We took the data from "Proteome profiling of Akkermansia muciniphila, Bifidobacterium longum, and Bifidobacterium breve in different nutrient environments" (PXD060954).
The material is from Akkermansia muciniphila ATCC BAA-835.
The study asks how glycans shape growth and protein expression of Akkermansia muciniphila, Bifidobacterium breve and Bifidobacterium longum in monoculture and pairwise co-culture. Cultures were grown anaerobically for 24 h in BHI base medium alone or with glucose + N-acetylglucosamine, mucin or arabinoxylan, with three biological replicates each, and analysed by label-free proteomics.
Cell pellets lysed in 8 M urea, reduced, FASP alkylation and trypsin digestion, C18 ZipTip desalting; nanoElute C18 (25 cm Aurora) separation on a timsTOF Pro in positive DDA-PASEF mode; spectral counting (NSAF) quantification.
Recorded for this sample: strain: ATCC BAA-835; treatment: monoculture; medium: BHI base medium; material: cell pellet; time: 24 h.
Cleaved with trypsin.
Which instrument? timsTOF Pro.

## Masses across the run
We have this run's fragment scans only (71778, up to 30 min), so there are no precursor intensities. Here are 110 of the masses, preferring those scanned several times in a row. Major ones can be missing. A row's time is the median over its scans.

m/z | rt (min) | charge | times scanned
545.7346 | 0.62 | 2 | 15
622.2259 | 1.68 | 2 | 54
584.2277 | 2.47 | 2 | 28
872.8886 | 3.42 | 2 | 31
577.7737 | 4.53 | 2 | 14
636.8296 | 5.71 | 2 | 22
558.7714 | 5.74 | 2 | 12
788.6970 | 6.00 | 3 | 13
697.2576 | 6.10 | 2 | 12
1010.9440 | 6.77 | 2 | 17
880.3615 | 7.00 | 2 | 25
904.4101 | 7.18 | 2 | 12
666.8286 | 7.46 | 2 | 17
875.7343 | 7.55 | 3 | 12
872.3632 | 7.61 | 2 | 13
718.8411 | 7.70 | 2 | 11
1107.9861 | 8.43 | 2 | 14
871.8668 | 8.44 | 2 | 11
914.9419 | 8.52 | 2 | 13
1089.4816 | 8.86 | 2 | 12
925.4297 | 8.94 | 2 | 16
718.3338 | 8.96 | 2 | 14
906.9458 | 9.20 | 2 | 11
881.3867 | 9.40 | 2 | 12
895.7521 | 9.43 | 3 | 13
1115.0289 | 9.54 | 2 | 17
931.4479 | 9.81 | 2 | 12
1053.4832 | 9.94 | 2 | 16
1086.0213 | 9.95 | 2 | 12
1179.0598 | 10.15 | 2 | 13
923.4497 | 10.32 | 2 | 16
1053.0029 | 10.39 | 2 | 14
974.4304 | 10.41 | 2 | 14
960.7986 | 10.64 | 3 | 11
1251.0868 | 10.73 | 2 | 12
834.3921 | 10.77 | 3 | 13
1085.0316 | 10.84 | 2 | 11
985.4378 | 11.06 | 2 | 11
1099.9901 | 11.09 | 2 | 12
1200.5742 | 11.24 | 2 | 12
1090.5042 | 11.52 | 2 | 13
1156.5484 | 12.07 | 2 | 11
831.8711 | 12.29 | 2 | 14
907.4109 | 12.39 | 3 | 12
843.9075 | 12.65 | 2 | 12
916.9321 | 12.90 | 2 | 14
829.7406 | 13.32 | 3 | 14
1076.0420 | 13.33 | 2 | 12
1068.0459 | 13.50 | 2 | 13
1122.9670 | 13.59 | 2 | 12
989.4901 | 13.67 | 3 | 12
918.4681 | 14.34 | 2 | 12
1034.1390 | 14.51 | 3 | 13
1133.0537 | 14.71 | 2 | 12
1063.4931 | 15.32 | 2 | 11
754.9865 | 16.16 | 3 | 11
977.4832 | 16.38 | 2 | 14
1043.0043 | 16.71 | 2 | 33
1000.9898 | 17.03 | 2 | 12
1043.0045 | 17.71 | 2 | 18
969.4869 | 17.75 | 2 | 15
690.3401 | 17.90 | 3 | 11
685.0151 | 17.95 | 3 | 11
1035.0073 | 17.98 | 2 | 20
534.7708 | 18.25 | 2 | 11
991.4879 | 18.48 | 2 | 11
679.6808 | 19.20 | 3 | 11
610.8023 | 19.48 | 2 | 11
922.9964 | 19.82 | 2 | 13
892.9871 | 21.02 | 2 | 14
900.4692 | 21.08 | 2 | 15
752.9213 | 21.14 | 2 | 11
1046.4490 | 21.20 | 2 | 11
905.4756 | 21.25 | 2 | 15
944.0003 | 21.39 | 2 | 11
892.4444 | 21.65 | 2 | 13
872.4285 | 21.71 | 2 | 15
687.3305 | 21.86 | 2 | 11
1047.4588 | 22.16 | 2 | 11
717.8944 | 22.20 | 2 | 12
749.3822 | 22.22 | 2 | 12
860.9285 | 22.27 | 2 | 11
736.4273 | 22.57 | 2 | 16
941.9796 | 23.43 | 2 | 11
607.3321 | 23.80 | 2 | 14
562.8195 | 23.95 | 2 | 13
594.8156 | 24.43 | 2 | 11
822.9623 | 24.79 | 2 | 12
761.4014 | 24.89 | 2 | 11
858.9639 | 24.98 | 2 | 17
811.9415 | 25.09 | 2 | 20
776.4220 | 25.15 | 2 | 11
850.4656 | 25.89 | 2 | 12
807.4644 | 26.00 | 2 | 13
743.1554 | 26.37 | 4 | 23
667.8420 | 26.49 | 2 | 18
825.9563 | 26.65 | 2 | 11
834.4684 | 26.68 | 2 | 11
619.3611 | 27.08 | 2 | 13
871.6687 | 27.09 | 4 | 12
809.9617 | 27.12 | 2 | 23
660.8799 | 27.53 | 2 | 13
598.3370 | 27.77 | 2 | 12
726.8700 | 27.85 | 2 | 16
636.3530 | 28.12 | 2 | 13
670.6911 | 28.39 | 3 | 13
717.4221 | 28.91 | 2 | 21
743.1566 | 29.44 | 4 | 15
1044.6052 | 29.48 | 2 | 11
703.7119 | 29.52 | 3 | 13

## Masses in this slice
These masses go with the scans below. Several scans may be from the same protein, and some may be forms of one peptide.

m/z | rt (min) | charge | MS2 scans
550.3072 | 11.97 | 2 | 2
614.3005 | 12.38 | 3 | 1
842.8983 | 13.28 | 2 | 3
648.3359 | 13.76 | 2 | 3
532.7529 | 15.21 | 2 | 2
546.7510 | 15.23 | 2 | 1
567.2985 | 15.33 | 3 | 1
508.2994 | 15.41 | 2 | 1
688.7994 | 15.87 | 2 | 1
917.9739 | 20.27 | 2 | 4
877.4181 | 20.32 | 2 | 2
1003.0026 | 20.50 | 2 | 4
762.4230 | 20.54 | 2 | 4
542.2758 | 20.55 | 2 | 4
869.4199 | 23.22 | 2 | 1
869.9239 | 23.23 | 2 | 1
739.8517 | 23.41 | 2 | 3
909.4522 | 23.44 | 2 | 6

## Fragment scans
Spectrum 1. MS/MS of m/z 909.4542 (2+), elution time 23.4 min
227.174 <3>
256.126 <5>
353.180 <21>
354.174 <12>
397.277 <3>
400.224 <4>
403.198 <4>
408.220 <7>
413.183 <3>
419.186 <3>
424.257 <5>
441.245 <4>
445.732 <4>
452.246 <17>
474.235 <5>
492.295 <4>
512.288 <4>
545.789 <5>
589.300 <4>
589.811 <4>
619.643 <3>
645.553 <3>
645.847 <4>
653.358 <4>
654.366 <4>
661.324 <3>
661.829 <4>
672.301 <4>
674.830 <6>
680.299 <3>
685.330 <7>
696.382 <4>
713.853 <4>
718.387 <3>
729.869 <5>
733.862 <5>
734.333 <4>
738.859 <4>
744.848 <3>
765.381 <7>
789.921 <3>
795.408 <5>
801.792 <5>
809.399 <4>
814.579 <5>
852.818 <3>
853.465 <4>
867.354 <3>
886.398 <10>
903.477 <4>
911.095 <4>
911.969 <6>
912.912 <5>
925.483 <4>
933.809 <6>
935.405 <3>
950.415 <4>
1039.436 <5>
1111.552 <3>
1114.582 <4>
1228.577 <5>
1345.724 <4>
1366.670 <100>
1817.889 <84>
What it could be:
- (-17.03)-QVAAVPGTAFGASGEGFLR (90%)
From: Aminotransferase (Amuc_1771, B2UMN3)
Peaks accounted for:
y_4+	492.295
y_7+	765.381
y_11+	1111.552
y_14+	1366.670
b_4+	353.180
b_5+	452.246
b_10+	925.483
y_6-NH3+	661.324
y_14-H2O++	674.830
y_17-H2O++	795.408
b_7-NH3+	589.300
a_5+	424.257
int. PGT	256.126
int. PGTAF	474.235

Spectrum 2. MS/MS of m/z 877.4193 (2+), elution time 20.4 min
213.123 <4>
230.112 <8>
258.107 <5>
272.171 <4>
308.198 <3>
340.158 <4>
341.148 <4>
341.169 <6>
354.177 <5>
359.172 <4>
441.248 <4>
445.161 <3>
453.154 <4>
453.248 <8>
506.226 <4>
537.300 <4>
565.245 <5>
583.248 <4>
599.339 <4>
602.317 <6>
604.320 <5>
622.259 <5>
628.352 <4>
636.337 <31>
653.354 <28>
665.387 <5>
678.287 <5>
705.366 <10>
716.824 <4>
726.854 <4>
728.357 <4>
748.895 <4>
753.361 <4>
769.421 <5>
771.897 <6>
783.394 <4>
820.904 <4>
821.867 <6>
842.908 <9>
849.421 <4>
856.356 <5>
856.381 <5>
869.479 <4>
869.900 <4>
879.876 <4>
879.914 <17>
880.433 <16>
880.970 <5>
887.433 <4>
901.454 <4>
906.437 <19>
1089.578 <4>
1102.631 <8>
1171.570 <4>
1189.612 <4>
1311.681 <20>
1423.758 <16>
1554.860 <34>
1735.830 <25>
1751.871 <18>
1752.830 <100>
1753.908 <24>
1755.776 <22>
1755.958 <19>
What it could be:
- LGYAC(+57.02)GPEPLISAM(+15.99)MK (30%)
- LGYAC(+57.02)GPEPLISAMM(+15.99)K (25%)
Localization is not certain.
From: Aminotransferase (Amuc_1771, B2UMN3), if the peptide is right
Peaks accounted for, taking the likeliest candidate:
y_5+	583.248
y_11+	1189.612
b_5+	565.245
b_6+	622.259
b_11+	1171.570

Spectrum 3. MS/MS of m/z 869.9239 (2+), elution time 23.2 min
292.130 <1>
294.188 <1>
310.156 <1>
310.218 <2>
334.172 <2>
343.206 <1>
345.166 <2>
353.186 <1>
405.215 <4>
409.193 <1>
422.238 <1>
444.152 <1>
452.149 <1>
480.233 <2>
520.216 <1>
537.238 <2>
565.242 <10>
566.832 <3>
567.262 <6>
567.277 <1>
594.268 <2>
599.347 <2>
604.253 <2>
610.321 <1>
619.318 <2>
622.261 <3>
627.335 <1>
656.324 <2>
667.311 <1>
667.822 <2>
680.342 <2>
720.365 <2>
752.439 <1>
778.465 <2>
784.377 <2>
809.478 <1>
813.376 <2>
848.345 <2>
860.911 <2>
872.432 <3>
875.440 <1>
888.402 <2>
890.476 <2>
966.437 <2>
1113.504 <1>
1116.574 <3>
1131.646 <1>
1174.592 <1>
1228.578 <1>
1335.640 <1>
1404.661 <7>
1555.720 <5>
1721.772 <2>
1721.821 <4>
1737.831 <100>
What it could be:
- LGYAC(+57.02)GPEPLISAMMK at M+1 (99%)
From: Aminotransferase (Amuc_1771, B2UMN3)
Peaks accounted for:
y_3+	409.193
y_4+	480.233
y_5+	567.262
y_6+	680.342
y_8+	890.476
y_10+	1116.574
y_12++	667.311
y_13+	1404.661
y_14++	784.377
b_3+	334.172
b_4+	405.215
b_5+	565.242
b_6+	622.261
b_8+	848.345
b_6-H2O+	604.253
a_6+	594.268
prec-NH3++	860.911
prec+	1737.831
int. GYA	292.130
int. C(+57.02)GPE	444.152

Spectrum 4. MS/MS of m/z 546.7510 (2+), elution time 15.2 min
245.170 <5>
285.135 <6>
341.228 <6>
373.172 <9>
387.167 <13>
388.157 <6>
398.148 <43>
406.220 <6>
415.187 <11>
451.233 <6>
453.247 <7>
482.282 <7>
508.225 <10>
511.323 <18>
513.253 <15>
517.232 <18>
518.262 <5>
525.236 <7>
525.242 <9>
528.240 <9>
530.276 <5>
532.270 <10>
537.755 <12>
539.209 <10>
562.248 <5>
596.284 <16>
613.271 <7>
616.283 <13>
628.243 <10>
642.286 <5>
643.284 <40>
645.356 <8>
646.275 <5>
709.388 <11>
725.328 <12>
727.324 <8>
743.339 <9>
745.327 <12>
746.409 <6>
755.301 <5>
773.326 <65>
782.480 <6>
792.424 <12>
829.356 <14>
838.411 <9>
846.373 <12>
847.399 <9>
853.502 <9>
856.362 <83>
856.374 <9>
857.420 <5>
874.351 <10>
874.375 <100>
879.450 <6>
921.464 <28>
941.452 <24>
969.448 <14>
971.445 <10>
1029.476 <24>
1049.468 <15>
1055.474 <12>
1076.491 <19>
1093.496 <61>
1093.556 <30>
What it could be:
- MEHFVETLS (80%)
From: Aminotransferase (Amuc_1771, B2UMN3), if the peptide is right
Peaks accounted for:
b_3+	398.148
b_6+	773.326
b_6++	387.167
b_7+	874.375
y_5-H2O+	530.276
b_7-H2O+	856.362
b_8-H2O+	969.448
prec-H2O++	537.755

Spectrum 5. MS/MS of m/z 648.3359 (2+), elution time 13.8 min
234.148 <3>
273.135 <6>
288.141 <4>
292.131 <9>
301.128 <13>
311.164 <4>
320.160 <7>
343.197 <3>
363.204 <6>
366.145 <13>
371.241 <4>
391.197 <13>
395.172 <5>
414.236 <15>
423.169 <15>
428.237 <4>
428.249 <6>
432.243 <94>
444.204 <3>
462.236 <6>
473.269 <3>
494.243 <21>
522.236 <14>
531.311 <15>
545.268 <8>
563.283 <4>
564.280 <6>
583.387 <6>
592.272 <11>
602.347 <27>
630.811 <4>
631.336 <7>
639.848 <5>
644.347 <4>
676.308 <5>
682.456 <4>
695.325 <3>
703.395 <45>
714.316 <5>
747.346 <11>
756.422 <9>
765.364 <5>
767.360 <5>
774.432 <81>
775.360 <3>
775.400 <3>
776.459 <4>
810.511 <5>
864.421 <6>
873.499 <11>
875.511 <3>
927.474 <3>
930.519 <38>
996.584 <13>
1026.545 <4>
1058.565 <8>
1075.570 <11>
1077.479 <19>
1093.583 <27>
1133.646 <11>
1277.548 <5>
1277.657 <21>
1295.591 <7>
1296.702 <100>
What it could be:
- MAYGVATAVPTSK (99%)
From: Aminotransferase (Amuc_1771, B2UMN3)
Peaks accounted for:
y_4+	432.243
y_5+	531.311
y_6+	602.347
y_7+	703.395
y_8+	774.432
y_9+	873.499
y_10+	930.519
y_11+	1093.583
b_3+	366.145
b_4+	423.169
b_5+	522.236
b_9+	864.421
y_4-H2O+	414.236
y_7-H2O++	343.197
y_8-H2O+	756.422
y_9-H2O++	428.249
y_11-H2O+	1075.570
b_7-H2O+	676.308
b_8-H2O+	747.346
a_4+	395.172
a_5+	494.243
int. YGV	320.160
int. AYGV	391.197

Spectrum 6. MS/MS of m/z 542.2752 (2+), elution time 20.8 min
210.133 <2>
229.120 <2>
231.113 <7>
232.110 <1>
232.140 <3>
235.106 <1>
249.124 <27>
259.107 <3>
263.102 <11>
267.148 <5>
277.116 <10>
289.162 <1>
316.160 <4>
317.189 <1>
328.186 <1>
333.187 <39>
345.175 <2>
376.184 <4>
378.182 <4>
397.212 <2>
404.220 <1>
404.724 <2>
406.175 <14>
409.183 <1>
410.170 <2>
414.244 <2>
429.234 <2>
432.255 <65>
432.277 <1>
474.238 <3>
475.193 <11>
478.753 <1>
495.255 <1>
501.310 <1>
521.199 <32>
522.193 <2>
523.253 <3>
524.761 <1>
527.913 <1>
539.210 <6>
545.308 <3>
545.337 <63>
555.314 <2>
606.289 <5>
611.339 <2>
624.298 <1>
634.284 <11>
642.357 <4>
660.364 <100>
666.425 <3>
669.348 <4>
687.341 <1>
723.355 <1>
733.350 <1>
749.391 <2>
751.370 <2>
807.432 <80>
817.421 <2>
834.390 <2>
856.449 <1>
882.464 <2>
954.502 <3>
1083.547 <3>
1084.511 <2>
What it could be:
- EFFDLVTGR (99%)
From: Aminotransferase (Amuc_1771, B2UMN3)
Peaks accounted for:
y_2+	232.140
y_3+	333.187
y_4+	432.255
y_5+	545.337
y_6+	660.364
y_7+	807.432
y_7++	404.220
y_8+	954.502
b_2+	277.116
b_4+	539.210
b_6+	751.370
y_3-NH3+	316.160
y_4-H2O+	414.244
y_6-H2O+	642.357
b_2-H2O+	259.107
b_3-H2O+	406.175
b_4-H2O+	521.199
b_5-H2O+	634.284
b_6-H2O+	733.350
a_2+	249.124
prec+	1083.547
int. FD-CO	235.106
int. FD	263.102
int. DLV	328.186
int. FDL	376.184
int. FFD	410.170
int. DLVT	429.234
int. FFDL	523.253

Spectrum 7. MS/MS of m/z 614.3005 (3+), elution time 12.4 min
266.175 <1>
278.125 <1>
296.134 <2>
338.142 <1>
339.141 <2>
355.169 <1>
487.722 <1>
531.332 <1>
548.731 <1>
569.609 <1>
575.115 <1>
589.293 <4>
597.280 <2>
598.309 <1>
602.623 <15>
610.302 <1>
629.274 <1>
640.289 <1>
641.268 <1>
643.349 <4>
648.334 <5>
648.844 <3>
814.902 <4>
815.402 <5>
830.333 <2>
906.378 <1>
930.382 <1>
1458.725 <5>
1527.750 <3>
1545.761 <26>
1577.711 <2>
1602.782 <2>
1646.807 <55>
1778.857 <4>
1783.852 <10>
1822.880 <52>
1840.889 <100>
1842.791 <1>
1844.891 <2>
What it could be:
- GHTSYTSNYGLESLRR (90%)
From: Aminotransferase (Amuc_1771, B2UMN3)
Peaks accounted for:
y_4+	531.332
y_11++	648.334
y_12+	1458.725
y_13+	1545.761
y_14+	1646.807
y_15+	1783.852
b_3+	296.134
y_5-NH3+	643.349
y_10-NH3++	589.293
y_13-H2O+	1527.750
y_14-H2O++	814.902
y_14-NH3++	815.402
b_3-H2O+	278.125
b_8-H2O+	830.333
prec+	1840.889

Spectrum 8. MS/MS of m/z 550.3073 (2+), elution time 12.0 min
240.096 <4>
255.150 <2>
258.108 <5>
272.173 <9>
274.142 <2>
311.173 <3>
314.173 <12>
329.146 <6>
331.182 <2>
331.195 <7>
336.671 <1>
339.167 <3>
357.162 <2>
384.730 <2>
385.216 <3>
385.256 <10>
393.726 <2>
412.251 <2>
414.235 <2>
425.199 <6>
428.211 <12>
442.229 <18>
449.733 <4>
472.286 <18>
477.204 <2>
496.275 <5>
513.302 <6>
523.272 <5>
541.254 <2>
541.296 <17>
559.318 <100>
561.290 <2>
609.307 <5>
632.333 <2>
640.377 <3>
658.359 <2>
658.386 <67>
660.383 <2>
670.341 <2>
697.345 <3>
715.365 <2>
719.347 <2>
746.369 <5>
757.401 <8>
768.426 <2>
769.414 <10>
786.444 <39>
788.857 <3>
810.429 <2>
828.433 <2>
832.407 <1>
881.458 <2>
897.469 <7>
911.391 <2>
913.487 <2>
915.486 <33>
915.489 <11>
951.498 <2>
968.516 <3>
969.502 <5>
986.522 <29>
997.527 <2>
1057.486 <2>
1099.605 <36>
What it could be:
- IAEQVSSIPR (99%)
From: Aminotransferase (Amuc_1771, B2UMN3)
Peaks accounted for:
y_2+	272.173
y_3+	385.256
y_4+	472.286
y_5+	559.318
y_6+	658.386
y_7+	786.444
y_7++	393.726
y_8+	915.489
y_9+	986.522
b_3+	314.173
b_4+	442.229
b_5+	541.296
b_7+	715.365
y_6-H2O+	640.377
y_7-NH3+	769.414
y_7-NH3++	385.216
y_8-H2O+	897.469
y_8-NH3++	449.733
y_9-H2O+	968.516
y_9-NH3+	969.502
b_4-NH3+	425.199
b_7-H2O+	697.345
b_8-H2O+	810.429
a_4+	414.235
a_5+	513.302
prec+	1099.605
int. EQ-H2O	240.096
int. EQ	258.108
int. AEQ	329.146
int. AEQV	428.211

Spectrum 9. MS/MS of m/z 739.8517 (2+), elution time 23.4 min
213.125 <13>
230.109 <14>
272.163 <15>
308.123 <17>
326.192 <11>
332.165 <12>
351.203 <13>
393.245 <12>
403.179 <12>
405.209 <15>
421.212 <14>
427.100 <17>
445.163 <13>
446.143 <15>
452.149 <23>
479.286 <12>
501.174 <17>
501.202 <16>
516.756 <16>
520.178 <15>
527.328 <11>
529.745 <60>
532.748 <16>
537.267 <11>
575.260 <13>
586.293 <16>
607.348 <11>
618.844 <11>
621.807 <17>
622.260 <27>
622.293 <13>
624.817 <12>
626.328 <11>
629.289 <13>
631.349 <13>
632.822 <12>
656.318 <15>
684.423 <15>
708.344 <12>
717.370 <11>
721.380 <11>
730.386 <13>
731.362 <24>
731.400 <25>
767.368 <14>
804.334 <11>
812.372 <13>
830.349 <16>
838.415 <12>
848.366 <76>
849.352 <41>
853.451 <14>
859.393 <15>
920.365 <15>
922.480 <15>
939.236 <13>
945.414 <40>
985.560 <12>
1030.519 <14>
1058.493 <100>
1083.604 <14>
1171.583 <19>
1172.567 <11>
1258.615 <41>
What it could be:
- LGYAC(+57.02)GPEPLISAM (99%)
From: Aminotransferase (Amuc_1771, B2UMN3)
Peaks accounted for:
y_3+	308.123
y_4+	421.212
y_6+	631.349
b_4+	405.209
b_6+	622.260
b_8+	848.366
b_9+	945.414
b_10+	1058.493
b_11+	1171.583
b_12+	1258.615
b_8-H2O+	830.349

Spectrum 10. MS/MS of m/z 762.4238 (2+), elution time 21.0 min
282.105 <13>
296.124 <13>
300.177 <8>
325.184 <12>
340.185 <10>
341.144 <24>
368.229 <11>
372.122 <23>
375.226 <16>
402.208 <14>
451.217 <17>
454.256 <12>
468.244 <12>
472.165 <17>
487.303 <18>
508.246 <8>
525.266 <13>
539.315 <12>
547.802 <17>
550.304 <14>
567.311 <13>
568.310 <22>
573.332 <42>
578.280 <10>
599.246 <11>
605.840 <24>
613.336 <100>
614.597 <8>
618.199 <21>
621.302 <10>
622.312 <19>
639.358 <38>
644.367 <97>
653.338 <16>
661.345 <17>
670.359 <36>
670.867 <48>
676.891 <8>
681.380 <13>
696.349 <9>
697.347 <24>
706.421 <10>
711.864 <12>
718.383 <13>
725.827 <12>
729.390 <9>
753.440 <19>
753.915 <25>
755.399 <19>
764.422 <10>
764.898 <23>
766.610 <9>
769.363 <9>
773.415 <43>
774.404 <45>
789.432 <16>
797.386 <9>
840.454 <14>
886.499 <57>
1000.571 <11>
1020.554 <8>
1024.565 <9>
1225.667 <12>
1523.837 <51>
What it could be:
- ALNPELLEASITPR (99%)
From: Aminotransferase (Amuc_1771, B2UMN3)
Peaks accounted for:
y_5+	573.332
y_6+	644.367
y_7+	773.415
y_8+	886.499
y_11+	1225.667
y_11++	613.336
y_12++	670.359
b_5+	525.266
y_7-H2O+	755.399
y_12-H2O++	661.345
y_13-NH3++	718.383
prec-NH3++	753.915
prec+	1523.837
int. LNP	325.184
int. PEL	340.185
int. NPE	341.144

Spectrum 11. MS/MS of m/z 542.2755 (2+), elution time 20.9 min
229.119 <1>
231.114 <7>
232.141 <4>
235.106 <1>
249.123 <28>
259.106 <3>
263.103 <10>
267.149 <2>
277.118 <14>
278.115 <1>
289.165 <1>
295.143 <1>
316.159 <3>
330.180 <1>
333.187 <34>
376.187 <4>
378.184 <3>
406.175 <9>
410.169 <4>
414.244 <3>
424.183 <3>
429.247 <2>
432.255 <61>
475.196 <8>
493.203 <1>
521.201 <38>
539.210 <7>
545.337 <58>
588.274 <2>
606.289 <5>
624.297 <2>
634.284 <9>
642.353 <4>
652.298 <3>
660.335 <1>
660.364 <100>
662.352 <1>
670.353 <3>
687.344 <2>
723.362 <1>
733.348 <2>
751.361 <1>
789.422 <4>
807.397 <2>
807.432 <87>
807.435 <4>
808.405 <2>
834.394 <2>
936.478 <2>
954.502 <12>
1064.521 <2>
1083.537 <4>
Same precursor as scan 6 and at about the same time. Recurring here: that scan's b_6+, y_2+, y_3+, y_4+, y_5+, y_6+, y_7+ and y_8+.
What it could be:
- EFFDLVTGR (99%)
From: Aminotransferase (Amuc_1771, B2UMN3)
Peaks accounted for:
y_2+	232.141
y_3+	333.187
y_4+	432.255
y_5+	545.337
y_6+	660.364
y_7+	807.435
y_8+	954.502
b_2+	277.118
b_3+	424.183
b_4+	539.210
b_5+	652.298
b_6+	751.361
y_3-NH3+	316.159
y_4-H2O+	414.244
y_6-H2O+	642.353
y_7-H2O+	789.422
y_8-H2O+	936.478
b_2-H2O+	259.106
b_3-H2O+	406.175
b_4-H2O+	521.201
b_5-H2O+	634.284
b_6-H2O+	733.348
b_7-H2O+	834.394
a_2+	249.123
a_5+	624.297
prec+	1083.537
int. DL	229.119
int. FD-CO	235.106
int. FD	263.103
int. FF-CO	267.149
int. FF	295.143
int. FDL	376.187
int. FFD	410.169

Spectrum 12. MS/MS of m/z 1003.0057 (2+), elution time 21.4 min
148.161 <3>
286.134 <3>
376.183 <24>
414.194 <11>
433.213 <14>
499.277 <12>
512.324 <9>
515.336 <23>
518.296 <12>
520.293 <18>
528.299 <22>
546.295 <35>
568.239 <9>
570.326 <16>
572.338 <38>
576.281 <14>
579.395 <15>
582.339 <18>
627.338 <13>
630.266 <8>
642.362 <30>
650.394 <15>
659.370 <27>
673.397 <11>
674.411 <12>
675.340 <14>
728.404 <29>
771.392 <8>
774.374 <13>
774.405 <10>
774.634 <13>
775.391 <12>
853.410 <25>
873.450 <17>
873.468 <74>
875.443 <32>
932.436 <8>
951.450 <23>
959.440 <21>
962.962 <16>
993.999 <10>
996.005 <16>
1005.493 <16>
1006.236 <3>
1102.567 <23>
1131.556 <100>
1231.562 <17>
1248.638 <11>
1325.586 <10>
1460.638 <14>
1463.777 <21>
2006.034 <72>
What it could be: unidentified
A peptide near this m/z would explain some peaks: FDAVLLDVPC(+57.02)SNTGVIQR, charge 2, m/z 1002.51; its peaks: b_5+ 546.295, y_6+ 673.397, b_7+ 774.405, b_8+ 873.468, y_10+ 1131.556

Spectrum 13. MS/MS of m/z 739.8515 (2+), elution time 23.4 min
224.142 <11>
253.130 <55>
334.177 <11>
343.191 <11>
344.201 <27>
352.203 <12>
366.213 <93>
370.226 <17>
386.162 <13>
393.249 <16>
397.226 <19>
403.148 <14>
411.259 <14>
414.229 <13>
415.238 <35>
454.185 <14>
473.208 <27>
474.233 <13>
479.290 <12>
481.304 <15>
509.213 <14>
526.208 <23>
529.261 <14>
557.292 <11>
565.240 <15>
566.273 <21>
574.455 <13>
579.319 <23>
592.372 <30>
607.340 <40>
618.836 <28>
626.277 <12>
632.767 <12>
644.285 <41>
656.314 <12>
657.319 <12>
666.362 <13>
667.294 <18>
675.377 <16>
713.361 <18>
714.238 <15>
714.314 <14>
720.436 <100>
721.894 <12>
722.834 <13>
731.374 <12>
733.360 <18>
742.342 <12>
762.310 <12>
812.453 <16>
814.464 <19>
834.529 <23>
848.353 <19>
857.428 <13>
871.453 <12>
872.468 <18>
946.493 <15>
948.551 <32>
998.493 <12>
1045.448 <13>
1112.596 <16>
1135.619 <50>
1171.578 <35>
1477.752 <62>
What it could be:
- LGYAC(+57.02)GPEPLISAM (80%)
From: Aminotransferase (Amuc_1771, B2UMN3), if the peptide is right
Peaks accounted for:
y_8+	857.428
b_3+	334.177
b_5+	565.240
b_8+	848.353
b_11+	1171.578

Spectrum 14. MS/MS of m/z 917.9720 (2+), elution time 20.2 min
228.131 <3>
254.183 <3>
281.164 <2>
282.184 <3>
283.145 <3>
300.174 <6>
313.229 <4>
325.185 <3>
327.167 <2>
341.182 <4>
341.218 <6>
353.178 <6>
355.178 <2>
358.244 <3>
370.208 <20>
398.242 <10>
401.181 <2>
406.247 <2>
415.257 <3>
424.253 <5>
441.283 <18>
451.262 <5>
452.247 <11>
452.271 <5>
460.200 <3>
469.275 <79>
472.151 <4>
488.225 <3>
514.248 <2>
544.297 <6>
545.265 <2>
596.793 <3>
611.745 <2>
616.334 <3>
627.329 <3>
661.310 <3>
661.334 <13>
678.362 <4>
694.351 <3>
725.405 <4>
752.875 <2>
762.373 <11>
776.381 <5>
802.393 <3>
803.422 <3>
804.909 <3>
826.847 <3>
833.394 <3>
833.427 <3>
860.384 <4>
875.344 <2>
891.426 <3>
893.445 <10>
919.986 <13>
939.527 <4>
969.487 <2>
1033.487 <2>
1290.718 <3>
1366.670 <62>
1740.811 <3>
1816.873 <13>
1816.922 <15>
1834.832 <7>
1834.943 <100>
Relative to scan 1, this peptide measures about 17.04 Da heavier. Shared peaks include that scan's y_14+. Moved by the same mass: that scan's b_4+ to 370.208, b_5+ to 469.275.
What it could be:
- QVAAVPGTAFGASGEGFLR (90%)
From: Aminotransferase (Amuc_1771, B2UMN3)
Peaks accounted for:
y_9+	893.445
y_14+	1366.670
b_2+	228.131
b_4+	370.208
b_5+	469.275
y_6-NH3+	661.334
b_4-NH3+	353.178
b_5-H2O+	451.262
b_5-NH3+	452.247
a_5+	441.283
prec+	1834.943
int. AVPG	325.185
int. PGTA	327.167
int. VAAV	341.218

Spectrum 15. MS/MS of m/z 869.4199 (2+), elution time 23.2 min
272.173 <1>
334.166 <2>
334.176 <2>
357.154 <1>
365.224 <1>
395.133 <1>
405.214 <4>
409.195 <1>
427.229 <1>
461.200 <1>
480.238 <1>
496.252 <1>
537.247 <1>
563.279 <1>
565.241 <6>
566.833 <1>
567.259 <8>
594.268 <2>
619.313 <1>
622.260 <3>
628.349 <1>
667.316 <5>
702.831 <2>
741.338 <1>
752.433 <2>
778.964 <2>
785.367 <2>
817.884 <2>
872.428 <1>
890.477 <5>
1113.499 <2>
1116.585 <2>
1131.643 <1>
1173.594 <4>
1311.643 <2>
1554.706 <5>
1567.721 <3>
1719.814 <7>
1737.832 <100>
Compared with scan 9, the neutral mass is about 259.14 Da heavier. Shared peaks include that scan's b_4+ and b_6+. Shifted by that mass: scan 9's y_3+ to 567.259 (y_5+ here), y_6+ to 890.477 (y_8+ here).
What it could be:
- LGYAC(+57.02)GPEPLISAMMK (99%)
From: Aminotransferase (Amuc_1771, B2UMN3)
Peaks accounted for:
y_3+	409.195
y_4+	480.238
y_5+	567.259
y_8+	890.477
y_10+	1116.585
y_11+	1173.594
y_12++	667.316
y_13++	702.831
y_14+	1567.721
b_3+	334.176
b_4+	405.214
b_5+	565.241
b_6+	622.260
b_13-H2O+	1311.643
a_5+	537.247
a_6+	594.268
prec+	1737.832
int. YAC(+57.02)	395.133

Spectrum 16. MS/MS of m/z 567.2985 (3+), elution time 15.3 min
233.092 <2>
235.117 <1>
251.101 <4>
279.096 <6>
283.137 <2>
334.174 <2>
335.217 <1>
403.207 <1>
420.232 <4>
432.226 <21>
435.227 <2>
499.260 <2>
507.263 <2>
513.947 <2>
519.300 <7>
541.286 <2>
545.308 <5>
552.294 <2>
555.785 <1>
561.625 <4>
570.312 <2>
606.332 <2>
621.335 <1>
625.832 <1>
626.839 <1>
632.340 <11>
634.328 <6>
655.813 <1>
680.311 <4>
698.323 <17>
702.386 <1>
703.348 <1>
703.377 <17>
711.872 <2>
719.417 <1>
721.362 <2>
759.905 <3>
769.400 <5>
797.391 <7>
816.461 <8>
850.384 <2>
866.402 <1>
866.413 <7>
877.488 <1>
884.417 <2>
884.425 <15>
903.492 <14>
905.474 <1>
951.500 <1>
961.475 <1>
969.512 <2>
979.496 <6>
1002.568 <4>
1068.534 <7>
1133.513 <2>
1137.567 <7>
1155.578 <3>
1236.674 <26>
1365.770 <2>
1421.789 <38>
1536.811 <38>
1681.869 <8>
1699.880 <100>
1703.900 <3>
What it could be:
- YDGKPHVSIASLPGMK (99%)
From: Aminotransferase (Amuc_1771, B2UMN3)
Peaks accounted for:
y_4+	432.226
y_5+	545.308
y_6+	632.340
y_7+	703.377
y_8+	816.461
y_9+	903.492
y_10+	1002.568
y_11++	570.312
y_12+	1236.674
y_14+	1421.789
y_15+	1536.811
b_2+	279.096
b_6+	698.323
b_7+	797.391
b_8+	884.425
b_9++	499.260
b_10+	1068.534
b_11+	1155.578
b_14++	711.872
y_14-H2O++	702.386
y_15-H2O++	759.905
b_6-H2O+	680.311
b_8-H2O+	866.413
b_9-H2O+	979.496
b_11-H2O+	1137.567
b_12-H2O++	625.832
b_14-NH3++	703.348
a_2+	251.101
a_7+	769.400
prec-NH3+++	561.625
prec+	1699.880
int. PH	235.117
int. GKPH	420.232

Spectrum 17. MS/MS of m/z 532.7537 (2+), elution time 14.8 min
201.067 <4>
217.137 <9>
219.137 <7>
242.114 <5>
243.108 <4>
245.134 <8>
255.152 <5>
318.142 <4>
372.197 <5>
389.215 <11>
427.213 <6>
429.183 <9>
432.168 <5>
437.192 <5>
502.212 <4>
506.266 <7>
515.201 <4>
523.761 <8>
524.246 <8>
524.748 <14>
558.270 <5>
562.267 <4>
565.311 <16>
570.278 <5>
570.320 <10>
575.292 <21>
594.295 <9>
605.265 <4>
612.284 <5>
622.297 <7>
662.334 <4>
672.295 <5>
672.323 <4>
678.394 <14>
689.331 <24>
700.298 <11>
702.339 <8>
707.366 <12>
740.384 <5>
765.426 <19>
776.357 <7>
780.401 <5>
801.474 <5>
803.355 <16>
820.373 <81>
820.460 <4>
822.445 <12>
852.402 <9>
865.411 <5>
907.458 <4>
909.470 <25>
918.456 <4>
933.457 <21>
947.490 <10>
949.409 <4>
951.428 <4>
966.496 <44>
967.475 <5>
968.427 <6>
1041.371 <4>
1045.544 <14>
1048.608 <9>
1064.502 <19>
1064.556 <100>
What it could be:
- MIMNWQNK (99%)
From: Aminotransferase (Amuc_1771, B2UMN3)
Peaks accounted for:
y_3+	389.215
y_4+	575.292
y_5+	689.331
y_6+	820.373
y_7+	933.457
b_2+	245.134
y_4-NH3+	558.270
y_6-NH3+	803.355
a_2+	217.137
prec-NH3++	524.246
prec+	1064.502
int. MNW	432.168

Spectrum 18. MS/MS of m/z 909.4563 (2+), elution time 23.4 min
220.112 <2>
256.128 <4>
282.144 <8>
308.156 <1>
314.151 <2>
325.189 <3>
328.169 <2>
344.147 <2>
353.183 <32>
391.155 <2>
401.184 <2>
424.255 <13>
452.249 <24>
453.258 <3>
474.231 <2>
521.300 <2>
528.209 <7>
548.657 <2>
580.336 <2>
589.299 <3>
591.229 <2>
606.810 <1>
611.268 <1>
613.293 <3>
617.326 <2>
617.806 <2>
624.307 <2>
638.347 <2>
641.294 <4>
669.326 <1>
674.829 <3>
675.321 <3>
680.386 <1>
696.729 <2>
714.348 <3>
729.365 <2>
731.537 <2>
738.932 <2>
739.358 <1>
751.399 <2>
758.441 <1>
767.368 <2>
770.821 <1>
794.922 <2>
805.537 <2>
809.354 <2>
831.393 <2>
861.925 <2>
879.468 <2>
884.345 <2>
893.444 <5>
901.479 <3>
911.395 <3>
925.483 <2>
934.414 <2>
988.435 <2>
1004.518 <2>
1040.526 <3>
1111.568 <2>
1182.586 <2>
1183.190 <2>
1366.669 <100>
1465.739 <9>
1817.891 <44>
The same precursor as scan 1 and at about the same time. Recurring here: that scan's b_4+, b_5+, b_10+, y_11+ and y_14+.
What it could be:
- (-17.03)-QVAAVPGTAFGASGEGFLR (90%)
From: Aminotransferase (Amuc_1771, B2UMN3)
Peaks accounted for:
y_9+	893.444
y_10+	1040.526
y_11+	1111.568
y_12++	606.810
y_14+	1366.669
y_15+	1465.739
b_3+	282.144
b_4+	353.183
b_5+	452.249
b_10+	925.483
y_14-H2O++	674.829
y_14-NH3++	675.321
b_7-NH3+	589.299
a_4+	325.189
a_5+	424.255
int. PGT	256.128

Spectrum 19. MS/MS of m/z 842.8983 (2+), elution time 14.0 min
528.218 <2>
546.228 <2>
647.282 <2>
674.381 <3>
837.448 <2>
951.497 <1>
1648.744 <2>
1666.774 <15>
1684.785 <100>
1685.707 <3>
What it could be:
- GHTSYTSNYGLESLR (90%)
From: Aminotransferase (Amuc_1771, B2UMN3)
Peaks accounted for:
y_6+	674.381
y_7+	837.448
y_8+	951.497
b_5+	546.228
b_6+	647.282
b_5-H2O+	528.218
prec+	1684.785

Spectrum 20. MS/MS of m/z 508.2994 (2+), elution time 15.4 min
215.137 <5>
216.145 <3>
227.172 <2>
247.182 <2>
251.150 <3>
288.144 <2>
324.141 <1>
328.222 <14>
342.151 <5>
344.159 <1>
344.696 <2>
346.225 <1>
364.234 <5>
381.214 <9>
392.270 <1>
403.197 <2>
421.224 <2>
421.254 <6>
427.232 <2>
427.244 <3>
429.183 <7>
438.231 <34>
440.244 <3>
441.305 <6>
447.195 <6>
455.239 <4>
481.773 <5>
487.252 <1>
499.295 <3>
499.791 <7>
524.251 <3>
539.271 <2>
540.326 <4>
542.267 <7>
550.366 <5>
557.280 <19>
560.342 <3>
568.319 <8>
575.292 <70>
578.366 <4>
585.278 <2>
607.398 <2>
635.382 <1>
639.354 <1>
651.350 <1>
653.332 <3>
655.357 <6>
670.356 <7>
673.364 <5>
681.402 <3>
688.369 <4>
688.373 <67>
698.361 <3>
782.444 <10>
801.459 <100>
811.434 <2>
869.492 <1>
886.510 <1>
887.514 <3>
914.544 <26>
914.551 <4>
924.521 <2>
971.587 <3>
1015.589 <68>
What it could be:
- TLLLHGFSK (99%)
From: Aminotransferase (Amuc_1771, B2UMN3)
Peaks accounted for:
y_3+	381.214
y_4+	438.231
y_5+	575.292
y_6+	688.373
y_6++	344.696
y_7+	801.459
y_8+	914.544
b_2+	215.137
b_3+	328.222
b_4+	441.305
b_5+	578.366
b_6+	635.382
b_7+	782.444
b_8+	869.492
y_5-H2O+	557.280
y_6-H2O+	670.356
a_5+	550.366
prec-H2O++	499.295
prec-NH3++	499.791
prec+	1015.589
int. LH	251.150
int. LLH	364.234
int. LLHG	421.254
int. HGFS	429.183
int. LHGF	455.239

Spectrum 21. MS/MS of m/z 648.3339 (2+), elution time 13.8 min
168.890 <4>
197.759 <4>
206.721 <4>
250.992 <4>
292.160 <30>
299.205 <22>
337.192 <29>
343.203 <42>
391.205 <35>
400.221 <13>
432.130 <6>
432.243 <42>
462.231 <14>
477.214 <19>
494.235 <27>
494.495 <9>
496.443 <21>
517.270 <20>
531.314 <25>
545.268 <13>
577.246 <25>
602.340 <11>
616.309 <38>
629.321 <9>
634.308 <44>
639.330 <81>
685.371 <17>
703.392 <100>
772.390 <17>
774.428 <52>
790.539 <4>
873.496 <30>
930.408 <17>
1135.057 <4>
The same precursor as scan 5 and at about the same time. Shared peaks include scan 5's y_4+, y_5+, y_6+, y_7+, y_8+ and y_9+.
What it could be:
- MAYGVATAVPTSK (99%)
From: Aminotransferase (Amuc_1771, B2UMN3)
Peaks accounted for:
y_4+	432.243
y_5+	531.314
y_6+	602.340
y_7+	703.392
y_8+	774.428
y_9+	873.496
y_7-H2O+	685.371
prec-H2O++	639.330

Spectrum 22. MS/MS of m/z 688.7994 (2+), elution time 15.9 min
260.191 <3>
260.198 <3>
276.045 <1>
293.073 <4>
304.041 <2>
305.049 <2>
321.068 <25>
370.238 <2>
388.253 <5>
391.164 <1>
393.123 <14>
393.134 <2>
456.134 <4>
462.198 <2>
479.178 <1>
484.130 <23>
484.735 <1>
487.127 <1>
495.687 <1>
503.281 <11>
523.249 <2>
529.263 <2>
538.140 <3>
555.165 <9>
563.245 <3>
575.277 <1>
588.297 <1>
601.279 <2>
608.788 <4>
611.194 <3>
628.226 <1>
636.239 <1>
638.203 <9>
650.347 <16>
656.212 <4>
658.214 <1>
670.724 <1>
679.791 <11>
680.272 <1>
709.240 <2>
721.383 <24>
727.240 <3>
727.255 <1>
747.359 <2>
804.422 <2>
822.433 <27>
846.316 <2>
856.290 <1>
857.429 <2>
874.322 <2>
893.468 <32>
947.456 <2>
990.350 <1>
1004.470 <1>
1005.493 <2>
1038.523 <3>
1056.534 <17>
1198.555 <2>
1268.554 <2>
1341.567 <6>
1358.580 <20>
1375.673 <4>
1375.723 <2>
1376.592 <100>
What it could be:
- C(+57.02)C(+57.02)YATAFDQIK (99%)
From: Aminotransferase (Amuc_1771, B2UMN3)
Peaks accounted for:
y_2+	260.198
y_3+	388.253
y_4+	503.281
y_5+	650.347
y_6+	721.383
y_7+	822.433
y_8+	893.468
y_9+	1056.534
y_10++	608.788
b_2+	321.068
b_3+	484.130
b_4+	555.165
b_5+	656.212
b_6+	727.255
b_7+	874.322
y_7-H2O+	804.422
y_9-H2O+	1038.523
y_10-H2O+	1198.555
b_5-H2O+	638.203
b_6-H2O+	709.240
a_2+	293.073
a_3+	456.134
prec-H2O++	679.791
prec+	1376.592
int. AFDQ	462.198

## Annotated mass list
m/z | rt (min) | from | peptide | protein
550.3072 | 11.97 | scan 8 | IAEQVSSIPR | Aminotransferase (B2UMN3)
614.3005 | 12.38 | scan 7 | GHTSYTSNYGLESLRR | Aminotransferase (B2UMN3)
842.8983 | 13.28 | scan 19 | GHTSYTSNYGLESLR | Aminotransferase (B2UMN3)
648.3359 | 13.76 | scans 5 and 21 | MAYGVATAVPTSK | Aminotransferase (B2UMN3)
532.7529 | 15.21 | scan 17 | MIMNWQNK | Aminotransferase (B2UMN3)
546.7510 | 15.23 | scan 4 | MEHFVETLS (uncertain) | Aminotransferase (B2UMN3), if the peptide is right
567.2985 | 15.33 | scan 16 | YDGKPHVSIASLPGMK | Aminotransferase (B2UMN3)
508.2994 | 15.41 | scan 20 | TLLLHGFSK | Aminotransferase (B2UMN3)
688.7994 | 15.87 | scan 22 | C(+57.02)C(+57.02)YATAFDQIK | Aminotransferase (B2UMN3)
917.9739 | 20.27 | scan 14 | QVAAVPGTAFGASGEGFLR | Aminotransferase (B2UMN3)
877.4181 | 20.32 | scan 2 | LGYAC(+57.02)GPEPLISAM(+15.99)MK (only a guess) | Aminotransferase (B2UMN3), if the peptide is right
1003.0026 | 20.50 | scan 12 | unknown | -
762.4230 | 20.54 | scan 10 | ALNPELLEASITPR | Aminotransferase (B2UMN3)
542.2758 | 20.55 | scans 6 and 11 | EFFDLVTGR | Aminotransferase (B2UMN3)
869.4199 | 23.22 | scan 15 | LGYAC(+57.02)GPEPLISAMMK | Aminotransferase (B2UMN3)
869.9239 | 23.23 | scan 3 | LGYAC(+57.02)GPEPLISAMMK at M+1 | Aminotransferase (B2UMN3)
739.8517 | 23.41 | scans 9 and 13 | LGYAC(+57.02)GPEPLISAM | Aminotransferase (B2UMN3)
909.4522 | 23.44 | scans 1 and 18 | (-17.03)-QVAAVPGTAFGASGEGFLR | Aminotransferase (B2UMN3)

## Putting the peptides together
- Scans 1, 3, 5, 6, 7, 8, 9, 10, 11, 14, 15, 16, 17, 18, 19, 20, 21 and 22: 13 peptides of Aminotransferase (Amuc_1771, B2UMN3). These scans cover residues 1-18, 23-31, 61-76, 136-148, 153-166, 213-228, 231-239, 248-263 and 348-377 of its 391 residues. Scans 2, 4 and 13 may belong here too.